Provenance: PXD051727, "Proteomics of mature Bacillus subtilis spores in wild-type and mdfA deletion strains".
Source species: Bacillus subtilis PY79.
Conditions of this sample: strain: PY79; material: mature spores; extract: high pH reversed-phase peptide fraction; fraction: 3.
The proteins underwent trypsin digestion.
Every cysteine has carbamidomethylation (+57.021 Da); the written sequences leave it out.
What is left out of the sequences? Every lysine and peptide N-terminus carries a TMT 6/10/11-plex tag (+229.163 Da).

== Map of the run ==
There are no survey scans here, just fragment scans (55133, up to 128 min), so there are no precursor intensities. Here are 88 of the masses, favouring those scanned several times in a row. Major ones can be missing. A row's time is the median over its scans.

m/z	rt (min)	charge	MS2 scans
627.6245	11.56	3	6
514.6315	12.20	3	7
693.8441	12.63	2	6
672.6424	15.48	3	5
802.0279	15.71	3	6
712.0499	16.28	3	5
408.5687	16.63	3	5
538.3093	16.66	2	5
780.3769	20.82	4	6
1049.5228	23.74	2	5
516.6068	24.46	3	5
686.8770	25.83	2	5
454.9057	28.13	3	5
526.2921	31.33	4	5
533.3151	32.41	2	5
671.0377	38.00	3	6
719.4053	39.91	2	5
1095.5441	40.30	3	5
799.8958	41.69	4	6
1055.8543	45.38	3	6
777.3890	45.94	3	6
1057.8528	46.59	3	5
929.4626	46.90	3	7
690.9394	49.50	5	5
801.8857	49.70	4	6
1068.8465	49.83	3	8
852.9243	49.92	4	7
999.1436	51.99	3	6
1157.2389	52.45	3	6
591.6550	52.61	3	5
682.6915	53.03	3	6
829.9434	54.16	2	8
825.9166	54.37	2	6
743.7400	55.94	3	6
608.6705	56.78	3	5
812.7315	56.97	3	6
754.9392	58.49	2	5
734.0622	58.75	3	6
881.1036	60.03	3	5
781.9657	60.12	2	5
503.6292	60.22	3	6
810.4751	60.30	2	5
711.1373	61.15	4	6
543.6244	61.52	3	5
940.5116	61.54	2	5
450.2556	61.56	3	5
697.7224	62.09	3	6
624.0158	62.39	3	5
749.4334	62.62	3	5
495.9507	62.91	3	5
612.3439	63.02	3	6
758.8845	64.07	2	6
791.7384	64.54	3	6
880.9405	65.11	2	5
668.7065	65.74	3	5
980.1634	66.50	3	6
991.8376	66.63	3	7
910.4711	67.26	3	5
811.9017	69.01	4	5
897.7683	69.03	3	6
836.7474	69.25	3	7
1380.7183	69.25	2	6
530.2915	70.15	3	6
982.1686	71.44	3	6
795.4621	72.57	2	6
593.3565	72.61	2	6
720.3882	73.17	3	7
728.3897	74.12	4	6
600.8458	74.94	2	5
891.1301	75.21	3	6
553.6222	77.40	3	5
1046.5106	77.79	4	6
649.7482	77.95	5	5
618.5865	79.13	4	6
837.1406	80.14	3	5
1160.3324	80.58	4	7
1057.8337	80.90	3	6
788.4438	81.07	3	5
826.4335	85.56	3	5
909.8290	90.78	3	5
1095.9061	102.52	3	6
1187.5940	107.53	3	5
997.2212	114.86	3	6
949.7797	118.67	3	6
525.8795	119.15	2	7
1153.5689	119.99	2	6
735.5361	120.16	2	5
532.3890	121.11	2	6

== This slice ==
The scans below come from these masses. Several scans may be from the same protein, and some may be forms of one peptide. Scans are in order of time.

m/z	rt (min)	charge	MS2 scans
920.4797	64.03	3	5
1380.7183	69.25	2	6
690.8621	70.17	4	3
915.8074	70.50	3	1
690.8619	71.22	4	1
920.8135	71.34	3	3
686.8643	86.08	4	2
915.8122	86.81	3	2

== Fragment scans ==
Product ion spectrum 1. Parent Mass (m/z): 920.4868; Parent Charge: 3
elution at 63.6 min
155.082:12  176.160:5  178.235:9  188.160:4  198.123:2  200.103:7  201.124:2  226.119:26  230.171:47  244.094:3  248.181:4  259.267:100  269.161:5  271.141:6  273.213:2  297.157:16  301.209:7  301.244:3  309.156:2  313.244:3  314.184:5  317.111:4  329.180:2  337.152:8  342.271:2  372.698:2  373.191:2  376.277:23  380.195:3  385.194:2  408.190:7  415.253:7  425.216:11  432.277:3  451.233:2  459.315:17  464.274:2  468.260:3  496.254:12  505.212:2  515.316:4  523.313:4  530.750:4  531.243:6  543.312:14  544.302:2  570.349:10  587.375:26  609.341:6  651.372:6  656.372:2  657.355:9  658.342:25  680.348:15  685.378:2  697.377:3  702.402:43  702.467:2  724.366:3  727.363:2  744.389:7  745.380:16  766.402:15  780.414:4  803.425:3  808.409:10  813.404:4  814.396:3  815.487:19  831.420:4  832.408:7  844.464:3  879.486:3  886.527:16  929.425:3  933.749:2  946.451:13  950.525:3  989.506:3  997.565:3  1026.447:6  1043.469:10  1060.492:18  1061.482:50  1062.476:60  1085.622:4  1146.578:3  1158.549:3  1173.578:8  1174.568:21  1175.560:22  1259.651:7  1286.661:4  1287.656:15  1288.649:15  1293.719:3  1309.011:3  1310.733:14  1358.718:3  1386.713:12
Matched peaks: 230.17 is whole tag; 273.21 is a1; 301.21 is b1; 376.28 is y1; 415.25 is b2; 459.32 is y2-CH4SO; 515.32 is a3; 523.31 is y2; 543.31 is b3; 587.38 is y3-CH4SO; 651.37 is y3; 657.36 is b4; 702.40 is y4-CH4SO; 727.36 is b5-NH3; 744.39 is b5; 766.40 is y4; 803.43 is a6; 813.40 is b6-H2O; 814.40 is b6-NH3; 815.49 is y5-CH4SO; 831.42 is b6; 879.49 is y5; 886.53 is y6-CH4SO; 950.53 is y6; 1043.47 is b8-NH3; 1060.49 is b8; 1085.62 is y8-CH4SO; 1173.58 is b9; 1286.66 is b10; 1310.73 is y11-CH4SO
Call: ANQNSSNDLLVPGAAQAIDQM(+15.99)K
Confidence in the match: 0.98
Runners-up: nothing close
Source protein: Small, acid-soluble spore protein B (sspB, P04832)

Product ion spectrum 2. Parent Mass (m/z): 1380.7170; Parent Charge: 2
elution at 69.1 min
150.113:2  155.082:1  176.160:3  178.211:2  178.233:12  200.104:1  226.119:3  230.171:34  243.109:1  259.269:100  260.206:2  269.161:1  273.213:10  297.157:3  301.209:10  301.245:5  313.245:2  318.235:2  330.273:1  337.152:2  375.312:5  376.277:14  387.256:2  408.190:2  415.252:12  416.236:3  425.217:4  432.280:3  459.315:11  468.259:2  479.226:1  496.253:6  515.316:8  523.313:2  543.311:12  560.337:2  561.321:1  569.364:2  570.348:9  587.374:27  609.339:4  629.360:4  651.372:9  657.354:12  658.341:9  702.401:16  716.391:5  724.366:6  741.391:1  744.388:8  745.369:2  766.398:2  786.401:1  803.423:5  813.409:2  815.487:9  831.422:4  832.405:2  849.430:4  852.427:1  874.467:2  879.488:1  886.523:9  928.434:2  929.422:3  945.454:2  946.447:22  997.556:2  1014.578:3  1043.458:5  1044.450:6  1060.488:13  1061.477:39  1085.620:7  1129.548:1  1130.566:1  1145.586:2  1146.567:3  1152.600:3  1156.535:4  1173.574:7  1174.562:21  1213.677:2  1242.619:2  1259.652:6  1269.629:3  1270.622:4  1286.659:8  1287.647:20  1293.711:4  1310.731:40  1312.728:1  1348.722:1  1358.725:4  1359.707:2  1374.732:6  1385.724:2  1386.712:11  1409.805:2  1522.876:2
Compared with scan 1, the neutral mass is about 0.98 Da heavier. The peaks in common include scan 1's b4, b5, b6, y1, y2, y3, y4 and y5. Moved by the same mass: that scan's b8 to 1061.48, b9 to 1174.56, b10 to 1287.65.
Matched peaks: 200.10 is int GAA; 226.12 is int PGA; 230.17 is whole tag; 273.21 is a1; 297.16 is int PGAA; 301.21 is b1; 376.28 is y1; 387.26 is a2; 415.25 is b2; 425.22 is int PGAAQ; 459.32 is y2-CH4SO; 496.25 is int PGAAQA; 515.32 is a3; 523.31 is y2; 543.31 is b3; 587.37 is y3-CH4SO; 629.36 is a4; 651.37 is y3; 657.35 is b4; 702.40 is y4-CH4SO; 716.39 is a5; 744.39 is b5; 766.40 is y4; 803.42 is a6; 813.41 is b6-H2O; 815.49 is y5-CH4SO; 831.42 is b6; 879.49 is y5; 886.52 is y6-CH4SO; 928.43 is b7-H2O; 929.42 is b7-NH3; 946.45 is b7; 1014.58 is y7-CH4SO; 1043.46 is b8-H2O; 1044.45 is b8-NH3; 1061.48 is b8; 1085.62 is y8-CH4SO; 1146.57 is a9; 1174.56 is b9; 1213.68 is y10-CH4SO; 1259.65 is a10; 1269.63 is b10-H2O; 1270.62 is b10-NH3; 1287.65 is b10; 1310.73 is y11-CH4SO; 1348.72 is precursor-CH4SO++; 1358.73 is a11; 1374.73 is y11; 1386.71 is b11; 1409.81 is y12-CH4SO; 1522.88 is y13-CH4SO
Call: ANQNSSN(+0.98)DLLVPGAAQAIDQM(+15.99)K
Confidence in the match: 0.98
Runners-up: nothing close
Source protein: Small, acid-soluble spore protein B (sspB, P04832)

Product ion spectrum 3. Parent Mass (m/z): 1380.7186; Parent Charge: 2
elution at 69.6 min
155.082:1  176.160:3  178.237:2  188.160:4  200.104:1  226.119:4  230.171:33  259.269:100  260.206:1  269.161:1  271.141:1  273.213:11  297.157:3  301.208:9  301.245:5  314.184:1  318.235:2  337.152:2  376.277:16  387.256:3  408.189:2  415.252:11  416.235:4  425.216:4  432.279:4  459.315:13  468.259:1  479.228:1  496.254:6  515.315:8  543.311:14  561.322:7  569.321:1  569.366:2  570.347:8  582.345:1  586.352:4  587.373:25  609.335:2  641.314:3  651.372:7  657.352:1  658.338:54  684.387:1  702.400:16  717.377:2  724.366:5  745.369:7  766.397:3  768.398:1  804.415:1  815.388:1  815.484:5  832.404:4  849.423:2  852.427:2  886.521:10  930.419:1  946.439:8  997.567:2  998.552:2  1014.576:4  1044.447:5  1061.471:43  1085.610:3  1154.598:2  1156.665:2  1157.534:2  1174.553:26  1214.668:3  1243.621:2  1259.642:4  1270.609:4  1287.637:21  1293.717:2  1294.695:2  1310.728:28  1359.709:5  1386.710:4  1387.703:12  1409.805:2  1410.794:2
Same precursor as scan 2. A modification may sit on another residue here, which would move the fragments between the two sites. The peaks in common include scan 2's b7, b8, b9, b10, b11, y1, y3 and y4.
Matched peaks: 155.08 is int PG; 200.10 is int AQ; 226.12 is int PGA; 230.17 is whole tag; 271.14 is int AAQ; 273.21 is a1; 297.16 is int PGAA; 301.21 is b1; 376.28 is y1; 387.26 is a2; 415.25 is b2; 425.22 is int PGAAQ; 459.32 is y2-CH4SO; 496.25 is int PGAAQA; 515.32 is a3; 543.31 is b3; 587.37 is y3-CH4SO; 641.31 is b4-NH3; 651.37 is y3; 658.34 is b4; 702.40 is y4-CH4SO; 717.38 is a5; 745.37 is b5; 766.40 is y4; 815.48 is y5-CH4SO; 832.40 is b6; 886.52 is y6-CH4SO; 946.44 is b7; 1014.58 is y7-CH4SO; 1044.45 is b8-NH3; 1061.47 is b8; 1157.53 is b9-NH3; 1174.55 is b9; 1259.64 is a10; 1270.61 is b10-NH3; 1287.64 is b10; 1310.73 is y11-CH4SO; 1386.71 is b11; 1409.81 is y12-CH4SO
Call: ANQN(+0.98)SSNDLLVPGAAQAIDQM(+15.99)K
Confidence in the match: 0.98
Runners-up: nothing close
Source protein: Small, acid-soluble spore protein B (sspB, P04832)

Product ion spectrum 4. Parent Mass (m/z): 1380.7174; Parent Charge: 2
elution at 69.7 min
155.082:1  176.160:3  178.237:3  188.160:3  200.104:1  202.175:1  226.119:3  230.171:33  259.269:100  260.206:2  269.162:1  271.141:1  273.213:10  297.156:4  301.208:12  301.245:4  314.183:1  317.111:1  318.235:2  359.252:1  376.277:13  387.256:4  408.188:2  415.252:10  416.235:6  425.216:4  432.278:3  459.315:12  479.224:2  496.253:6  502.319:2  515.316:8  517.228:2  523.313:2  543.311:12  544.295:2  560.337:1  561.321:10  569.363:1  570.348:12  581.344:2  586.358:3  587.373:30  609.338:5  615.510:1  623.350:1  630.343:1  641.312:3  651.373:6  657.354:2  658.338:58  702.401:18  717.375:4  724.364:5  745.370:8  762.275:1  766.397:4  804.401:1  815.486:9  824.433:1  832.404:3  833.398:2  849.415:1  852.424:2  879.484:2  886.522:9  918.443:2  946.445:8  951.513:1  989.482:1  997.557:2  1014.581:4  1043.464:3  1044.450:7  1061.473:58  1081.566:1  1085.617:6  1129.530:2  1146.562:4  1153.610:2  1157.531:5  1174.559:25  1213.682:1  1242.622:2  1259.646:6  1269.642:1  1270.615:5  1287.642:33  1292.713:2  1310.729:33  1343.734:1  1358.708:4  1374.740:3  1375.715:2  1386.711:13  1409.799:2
Same precursor as scan 2. A modification may sit on another residue here, which would move the fragments between the two sites. Shared peaks include that scan's b10, b11, y1, y2, y3, y4, y5 and y11.
Matched peaks: 155.08 is int PG; 200.10 is int AQ; 226.12 is int PGA; 230.17 is whole tag; 271.14 is int AAQ; 273.21 is a1; 297.16 is int PGAA; 301.21 is b1; 317.11 is int SND; 359.25 is y1-NH3; 376.28 is y1; 387.26 is a2; 415.25 is b2; 425.22 is int PGAAQ; 459.32 is y2-CH4SO; 496.25 is int PGAAQA; 515.32 is a3; 523.31 is y2; 543.31 is b3; 587.37 is y3-CH4SO; 630.34 is a4; 641.31 is b4-NH3; 651.37 is y3; 658.34 is b4; 702.40 is y4-CH4SO; 717.38 is a5; 745.37 is b5; 766.40 is y4; 815.49 is y5-CH4SO; 832.40 is b6; 879.48 is y5; 886.52 is y6-CH4SO; 946.45 is b7; 1014.58 is y7-CH4SO; 1043.46 is b8-H2O; 1044.45 is b8-NH3; 1061.47 is b8; 1085.62 is y8-CH4SO; 1146.56 is a9; 1157.53 is b9-NH3; 1174.56 is b9; 1213.68 is y10-CH4SO; 1259.65 is a10; 1269.64 is b10-H2O; 1270.62 is b10-NH3; 1287.64 is b10; 1310.73 is y11-CH4SO; 1358.71 is a11; 1374.74 is y11; 1386.71 is b11; 1409.80 is y12-CH4SO
Call: ANQN(+0.98)SSNDLLVPGAAQAIDQM(+15.99)K
Confidence in the match: 0.85
Runners-up: AN(+0.98)QNSSNDLLVPGAAQAIDQM(+15.99)K 0.10
The doubt is over which residue is modified.
Source protein: Small, acid-soluble spore protein B (sspB, P04832)

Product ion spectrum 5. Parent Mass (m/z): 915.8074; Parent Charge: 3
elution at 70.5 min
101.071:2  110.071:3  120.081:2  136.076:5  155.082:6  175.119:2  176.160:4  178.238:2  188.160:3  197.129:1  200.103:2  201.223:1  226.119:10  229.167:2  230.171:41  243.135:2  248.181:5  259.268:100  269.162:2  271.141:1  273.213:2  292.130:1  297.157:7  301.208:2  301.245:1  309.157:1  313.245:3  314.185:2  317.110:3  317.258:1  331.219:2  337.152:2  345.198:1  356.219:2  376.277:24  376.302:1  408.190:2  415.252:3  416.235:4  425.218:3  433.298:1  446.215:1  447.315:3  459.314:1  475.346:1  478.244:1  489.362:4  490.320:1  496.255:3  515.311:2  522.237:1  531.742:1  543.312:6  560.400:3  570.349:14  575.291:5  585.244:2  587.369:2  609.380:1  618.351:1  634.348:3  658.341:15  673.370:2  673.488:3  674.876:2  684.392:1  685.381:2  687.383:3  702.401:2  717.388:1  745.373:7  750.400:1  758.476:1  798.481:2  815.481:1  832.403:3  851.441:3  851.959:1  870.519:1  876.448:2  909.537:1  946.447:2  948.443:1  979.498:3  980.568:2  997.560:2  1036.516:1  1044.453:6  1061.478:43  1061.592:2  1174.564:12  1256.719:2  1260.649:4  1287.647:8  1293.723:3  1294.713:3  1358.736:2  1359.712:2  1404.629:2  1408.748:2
Matched peaks: 101.07 is Imm-Q; 200.10 is int GAA; 226.12 is int PGA; 230.17 is whole tag; 271.14 is int AAQ; 273.21 is a1; 297.16 is int PGAA; 301.21 is b1; 317.11 is int SND; 376.28 is y1; 415.25 is b2; 425.22 is int PGAAQ; 496.26 is int PGAAQA; 515.31 is a3; 543.31 is b3; 618.35 is y3-NH3; 658.34 is b4; 745.37 is b5; 750.40 is y4; 832.40 is b6; 946.45 is b7; 1044.45 is b8-NH3; 1061.48 is b8; 1174.56 is b9; 1287.65 is b10; 1358.74 is y11
Call: ANQN(+0.98)SSNDLLVPGAAQAIDQMK as its M+1 isotope
Confidence in the match: 0.40
Runners-up: ANQN(+0.98)SSNDLLVPGAAQ(+0.98)AIDQMK 0.40; ANQN(+0.98)SSNDLLVPGAAQAIDQ(+0.98)MK 0.05
Source protein: Small, acid-soluble spore protein B (sspB, P04832)

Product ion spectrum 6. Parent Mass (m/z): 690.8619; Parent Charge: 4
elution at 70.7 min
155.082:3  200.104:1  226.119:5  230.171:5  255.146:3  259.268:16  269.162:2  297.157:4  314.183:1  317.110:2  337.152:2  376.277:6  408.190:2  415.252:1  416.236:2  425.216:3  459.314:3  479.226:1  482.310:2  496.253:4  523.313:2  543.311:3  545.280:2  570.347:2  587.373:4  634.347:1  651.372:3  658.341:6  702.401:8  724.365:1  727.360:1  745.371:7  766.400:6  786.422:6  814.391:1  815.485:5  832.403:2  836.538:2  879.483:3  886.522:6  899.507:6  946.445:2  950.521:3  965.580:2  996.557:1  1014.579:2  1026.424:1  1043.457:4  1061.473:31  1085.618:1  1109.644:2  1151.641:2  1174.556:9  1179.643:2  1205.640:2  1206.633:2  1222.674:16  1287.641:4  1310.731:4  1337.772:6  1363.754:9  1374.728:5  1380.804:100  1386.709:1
Same neutral mass as scan 2, at another charge, but 2 min later. A modification may sit on another residue here, which would move the fragments between the two sites. The peaks in common include that scan's b10, b11, y1, y2, y3, y4, y5 and y11.
Matched peaks: 200.10 is int GAA; 226.12 is int PGA; 230.17 is whole tag; 297.16 is int PGAA; 317.11 is int SND; 376.28 is y1; 415.25 is b2; 425.22 is int PGAAQ; 459.31 is y2-CH4SO; 496.25 is int PGAAQA; 523.31 is y2; 543.31 is b3; 587.37 is y3-CH4SO; 634.35 is y3-NH3; 651.37 is y3; 658.34 is b4; 702.40 is y4-CH4SO; 727.36 is b5-H2O; 745.37 is b5; 766.40 is y4; 814.39 is b6-H2O; 815.49 is y5-CH4SO; 832.40 is b6; 879.48 is y5; 886.52 is y6-CH4SO; 946.45 is b7; 950.52 is y6; 1014.58 is y7-CH4SO; 1043.46 is b8-H2O; 1061.47 is b8; 1085.62 is y8-CH4SO; 1174.56 is b9; 1287.64 is b10; 1310.73 is y11-CH4SO; 1374.73 is y11; 1386.71 is b11
Call: ANQN(+0.98)SSNDLLVPGAAQAIDQM(+15.99)K
Confidence in the match: 0.95
Runners-up: nothing close
Source protein: Small, acid-soluble spore protein B (sspB, P04832)

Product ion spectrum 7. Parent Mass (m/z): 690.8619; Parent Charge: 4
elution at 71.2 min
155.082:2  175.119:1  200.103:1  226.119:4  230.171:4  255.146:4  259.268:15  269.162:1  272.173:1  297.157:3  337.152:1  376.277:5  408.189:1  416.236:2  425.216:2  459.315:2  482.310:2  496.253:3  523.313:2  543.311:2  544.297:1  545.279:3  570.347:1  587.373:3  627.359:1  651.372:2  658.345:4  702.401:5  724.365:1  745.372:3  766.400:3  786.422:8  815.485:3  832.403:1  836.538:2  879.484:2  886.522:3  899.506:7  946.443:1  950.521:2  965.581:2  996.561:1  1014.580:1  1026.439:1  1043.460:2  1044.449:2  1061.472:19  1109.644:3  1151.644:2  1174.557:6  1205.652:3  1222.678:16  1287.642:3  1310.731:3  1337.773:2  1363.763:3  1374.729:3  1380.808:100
Same precursor as scan 6. A modification may sit on another residue here, which would move the fragments between the two sites. Shared peaks include that scan's b10, y1, y2, y3, y4, y5, y6 and y11.
Matched peaks: 200.10 is int GAA; 226.12 is int PGA; 230.17 is whole tag; 297.16 is int PGAA; 376.28 is y1; 416.24 is b2; 425.22 is int PGAAQ; 459.32 is y2-CH4SO; 496.25 is int PGAAQA; 523.31 is y2; 544.30 is b3; 587.37 is y3-CH4SO; 651.37 is y3; 702.40 is y4-CH4SO; 745.37 is b5; 766.40 is y4; 815.49 is y5-CH4SO; 832.40 is b6; 879.48 is y5; 886.52 is y6-CH4SO; 946.44 is b7; 950.52 is y6; 1014.58 is y7-CH4SO; 1043.46 is b8-H2O; 1044.45 is b8-NH3; 1061.47 is b8; 1174.56 is b9; 1287.64 is b10; 1310.73 is y11-CH4SO; 1374.73 is y11
Call: AN(+0.98)QNSSNDLLVPGAAQAIDQM(+15.99)K
Confidence in the match: 0.85
Runners-up: ANQN(+0.98)SSNDLLVPGAAQAIDQM(+15.99)K 0.10
The doubt is over which residue is modified.
Source protein: Small, acid-soluble spore protein B (sspB, P04832)

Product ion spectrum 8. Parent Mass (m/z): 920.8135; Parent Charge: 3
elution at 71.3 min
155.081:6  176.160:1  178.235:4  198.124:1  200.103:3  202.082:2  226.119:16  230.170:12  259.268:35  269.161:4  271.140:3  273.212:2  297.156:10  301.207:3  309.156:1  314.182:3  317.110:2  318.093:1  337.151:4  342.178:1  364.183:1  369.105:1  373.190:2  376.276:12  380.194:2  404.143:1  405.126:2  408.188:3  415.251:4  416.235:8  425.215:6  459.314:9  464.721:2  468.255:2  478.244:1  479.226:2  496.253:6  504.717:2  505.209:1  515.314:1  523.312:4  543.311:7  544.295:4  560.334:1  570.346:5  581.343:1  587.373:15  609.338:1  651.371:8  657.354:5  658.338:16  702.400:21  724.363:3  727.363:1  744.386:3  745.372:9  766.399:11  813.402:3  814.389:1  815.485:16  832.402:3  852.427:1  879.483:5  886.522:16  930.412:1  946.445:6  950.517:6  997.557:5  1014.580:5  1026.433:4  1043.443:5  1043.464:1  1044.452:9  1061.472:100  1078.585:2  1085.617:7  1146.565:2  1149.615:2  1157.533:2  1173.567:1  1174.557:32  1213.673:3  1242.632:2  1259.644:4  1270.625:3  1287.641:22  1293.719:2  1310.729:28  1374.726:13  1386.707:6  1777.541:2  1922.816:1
The same neutral mass as scan 6, in a different charge state. Recurring here: that scan's b11, y1, y2, y3, y4, y5, y6 and y11.
Matched peaks: 155.08 is int PG; 200.10 is int AQ; 202.08 is int SN; 226.12 is int PGA; 230.17 is whole tag; 271.14 is int AAQ; 273.21 is a1; 297.16 is int PGAA; 301.21 is b1; 317.11 is int SND; 342.18 is int AAQA; 376.28 is y1; 404.14 is int N(+0.98)SSN; 415.25 is b2; 425.22 is int PGAAQ; 459.31 is y2-CH4SO; 496.25 is int PGAAQA; 515.31 is a3; 523.31 is y2; 543.31 is b3; 587.37 is y3-CH4SO; 651.37 is y3; 658.34 is b4; 702.40 is y4-CH4SO; 727.36 is b5-H2O; 745.37 is b5; 766.40 is y4; 814.39 is b6-H2O; 815.49 is y5-CH4SO; 832.40 is b6; 879.48 is y5; 886.52 is y6-CH4SO; 946.45 is b7; 950.52 is y6; 1014.58 is y7-CH4SO; 1043.46 is b8-H2O; 1044.45 is b8-NH3; 1061.47 is b8; 1078.59 is y7; 1085.62 is y8-CH4SO; 1146.57 is a9; 1149.62 is y8; 1157.53 is b9-NH3; 1174.56 is b9; 1213.67 is y10-CH4SO; 1259.64 is a10; 1270.63 is b10-NH3; 1287.64 is b10; 1310.73 is y11-CH4SO; 1374.73 is y11; 1386.71 is b11
Call: ANQN(+0.98)SSNDLLVPGAAQAIDQM(+15.99)K
Confidence in the match: 0.65
Runners-up: AN(+0.98)QNSSNDLLVPGAAQAIDQM(+15.99)K 0.25; ANQ(+0.98)NSSNDLLVPGAAQAIDQM(+15.99)K 0.05
The doubt is over which residue is modified.
Source protein: Small, acid-soluble spore protein B (sspB, P04832)

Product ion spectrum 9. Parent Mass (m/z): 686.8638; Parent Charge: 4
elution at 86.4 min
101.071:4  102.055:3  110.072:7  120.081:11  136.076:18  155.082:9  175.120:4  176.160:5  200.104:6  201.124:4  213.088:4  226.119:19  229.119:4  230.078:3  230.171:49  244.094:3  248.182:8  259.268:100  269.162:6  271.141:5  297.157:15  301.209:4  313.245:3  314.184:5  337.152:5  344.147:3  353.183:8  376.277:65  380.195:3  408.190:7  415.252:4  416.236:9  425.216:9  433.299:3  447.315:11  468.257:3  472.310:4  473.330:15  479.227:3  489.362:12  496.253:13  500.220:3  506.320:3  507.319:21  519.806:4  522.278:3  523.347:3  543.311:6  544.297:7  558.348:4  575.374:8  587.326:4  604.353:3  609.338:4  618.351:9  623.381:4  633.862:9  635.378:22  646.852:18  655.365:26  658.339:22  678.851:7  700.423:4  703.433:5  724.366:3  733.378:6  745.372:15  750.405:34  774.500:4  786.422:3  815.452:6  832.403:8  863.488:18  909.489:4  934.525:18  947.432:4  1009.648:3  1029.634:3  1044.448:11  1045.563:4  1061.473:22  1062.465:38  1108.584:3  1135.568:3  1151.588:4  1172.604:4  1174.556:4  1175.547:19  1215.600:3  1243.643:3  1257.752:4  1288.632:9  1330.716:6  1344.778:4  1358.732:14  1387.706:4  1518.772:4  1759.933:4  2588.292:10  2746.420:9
Matched peaks: 101.07 is Imm-Q; 200.10 is int GAA; 226.12 is int PGA; 230.17 is whole tag; 271.14 is int AAQ; 297.16 is int PGAA; 301.21 is b1; 376.28 is y1; 415.25 is b2; 425.22 is int PGAAQ; 496.25 is int PGAAQA; 507.32 is y2; 543.31 is b3; 618.35 is y3-NH3; 635.38 is y3; 658.34 is b4; 733.38 is y4-NH3; 745.37 is b5; 750.41 is y4; 832.40 is b6; 863.49 is y5; 934.53 is y6; 1044.45 is b8-NH3; 1045.56 is y7-NH3; 1061.47 is b8; 1174.56 is b9; 1358.73 is y11
Call: ANQN(+0.98)SSNDLLVPGAAQAIDQMK
Confidence in the match: 0.50
Runners-up: AN(+0.98)QNSSNDLLVPGAAQAIDQMK 0.40; ANQ(+0.98)NSSNDLLVPGAAQAIDQMK 0.10
The doubt is over which residue is modified.
Source protein: Small, acid-soluble spore protein B (sspB, P04832)

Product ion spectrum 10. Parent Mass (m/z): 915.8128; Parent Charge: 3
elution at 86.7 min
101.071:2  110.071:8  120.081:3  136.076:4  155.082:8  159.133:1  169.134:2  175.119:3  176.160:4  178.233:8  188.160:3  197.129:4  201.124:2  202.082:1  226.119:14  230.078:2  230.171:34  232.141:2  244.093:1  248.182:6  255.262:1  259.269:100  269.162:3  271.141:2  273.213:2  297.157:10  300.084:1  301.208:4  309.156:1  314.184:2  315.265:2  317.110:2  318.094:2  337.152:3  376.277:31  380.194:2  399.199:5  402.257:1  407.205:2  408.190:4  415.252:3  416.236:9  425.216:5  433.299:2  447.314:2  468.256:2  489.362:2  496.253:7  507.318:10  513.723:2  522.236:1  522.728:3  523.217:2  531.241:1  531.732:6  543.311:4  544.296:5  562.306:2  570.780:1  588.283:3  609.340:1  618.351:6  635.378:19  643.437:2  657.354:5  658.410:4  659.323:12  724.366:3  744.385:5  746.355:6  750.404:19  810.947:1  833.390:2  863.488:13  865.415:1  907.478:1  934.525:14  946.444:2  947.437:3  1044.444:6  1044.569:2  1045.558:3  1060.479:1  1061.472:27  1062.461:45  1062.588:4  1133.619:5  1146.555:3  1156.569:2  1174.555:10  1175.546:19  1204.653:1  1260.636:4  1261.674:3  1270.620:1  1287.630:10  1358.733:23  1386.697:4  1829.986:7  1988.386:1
Compared with scan 7, this peptide measures about 15.00 Da lighter. Recurring here: scan 7's b2, b3 and y1.
Matched peaks: 101.07 is Imm-Q; 155.08 is int PG; 169.13 is int VP-CO; 197.13 is int VP; 202.08 is int SN; 226.12 is int PGA; 230.08 is int ND; 230.17 is whole tag; 244.09 is int N(+0.98)Q; 271.14 is int AAQ; 273.21 is a1; 297.16 is int PGAA; 301.21 is b1; 317.11 is int SND; 376.28 is y1; 416.24 is b2; 425.22 is int PGAAQ; 496.25 is int PGAAQA; 507.32 is y2; 544.30 is b3; 618.35 is y3-NH3; 635.38 is y3; 659.32 is b4; 746.36 is b5; 750.40 is y4; 833.39 is b6; 863.49 is y5; 934.53 is y6; 947.44 is b7; 1044.44 is b8-H2O; 1044.57 is y7-H2O; 1045.56 is y7-NH3; 1062.46 is b8; 1062.59 is y7; 1133.62 is y8; 1175.55 is b9; 1204.65 is y9; 1261.67 is y10; 1270.62 is b10-H2O; 1358.73 is y11
Call: AN(+0.98)QN(+0.98)SSNDLLVPGAAQAIDQMK
Confidence in the match: 0.90
Runners-up: ANQ(+0.98)N(+0.98)SSNDLLVPGAAQAIDQMK 0.10
The doubt is over which residue is modified.
Source protein: Small, acid-soluble spore protein B (sspB, P04832)

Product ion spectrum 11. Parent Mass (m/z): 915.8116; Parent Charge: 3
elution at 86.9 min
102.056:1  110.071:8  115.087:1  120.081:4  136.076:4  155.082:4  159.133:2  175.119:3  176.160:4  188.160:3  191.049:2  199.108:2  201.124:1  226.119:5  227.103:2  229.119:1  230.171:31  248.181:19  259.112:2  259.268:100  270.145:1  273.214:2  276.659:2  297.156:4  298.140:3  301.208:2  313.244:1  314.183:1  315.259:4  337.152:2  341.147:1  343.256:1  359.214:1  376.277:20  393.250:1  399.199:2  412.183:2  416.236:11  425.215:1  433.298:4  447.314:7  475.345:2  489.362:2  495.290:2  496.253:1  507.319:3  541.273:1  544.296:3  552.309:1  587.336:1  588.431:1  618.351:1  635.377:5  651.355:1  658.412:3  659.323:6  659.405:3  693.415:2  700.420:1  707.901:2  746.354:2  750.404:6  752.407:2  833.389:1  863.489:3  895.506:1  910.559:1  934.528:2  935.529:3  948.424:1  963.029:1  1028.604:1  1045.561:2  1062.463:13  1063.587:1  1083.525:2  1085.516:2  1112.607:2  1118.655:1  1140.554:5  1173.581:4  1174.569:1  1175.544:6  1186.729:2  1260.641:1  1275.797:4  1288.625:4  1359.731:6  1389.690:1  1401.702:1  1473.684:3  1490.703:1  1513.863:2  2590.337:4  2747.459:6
The same precursor as scan 10 and at about the same time. The peaks in common include scan 10's b8, b9, y1, y2, y3, y4, y5 and y6.
Matched peaks: 226.12 is int PGA; 230.17 is whole tag; 273.21 is a1; 297.16 is int PGAA; 301.21 is b1; 376.28 is y1; 416.24 is b2; 425.22 is int PGAAQ; 496.25 is int PGAAQA; 507.32 is y2; 544.30 is b3; 618.35 is y3-NH3; 635.38 is y3; 659.32 is b4; 746.35 is b5; 750.40 is y4; 833.39 is b6; 863.49 is y5; 934.53 is y6; 1045.56 is y7-NH3; 1062.46 is b8; 1175.54 is b9; 1288.63 is b10
Call: AN(+0.98)QN(+0.98)SSNDLLVPGAAQAIDQMK
Confidence in the match: 0.98
Runners-up: nothing close
Source protein: Small, acid-soluble spore protein B (sspB, P04832)

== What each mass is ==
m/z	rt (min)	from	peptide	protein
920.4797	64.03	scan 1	ANQNSSNDLLVPGAAQAIDQM(+15.99)K	sspB
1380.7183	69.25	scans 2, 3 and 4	ANQN(+0.98)SSNDLLVPGAAQAIDQM(+15.99)K	sspB
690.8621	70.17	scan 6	ANQN(+0.98)SSNDLLVPGAAQAIDQM(+15.99)K	sspB
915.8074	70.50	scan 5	ANQN(+0.98)SSNDLLVPGAAQAIDQMK as its M+1 isotope (modification uncertain)	sspB
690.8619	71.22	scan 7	AN(+0.98)QNSSNDLLVPGAAQAIDQM(+15.99)K (site uncertain)	sspB
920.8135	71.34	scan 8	ANQN(+0.98)SSNDLLVPGAAQAIDQM(+15.99)K (site uncertain)	sspB
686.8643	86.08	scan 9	ANQN(+0.98)SSNDLLVPGAAQAIDQMK (site uncertain)	sspB
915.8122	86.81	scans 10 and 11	AN(+0.98)QN(+0.98)SSNDLLVPGAAQAIDQMK	sspB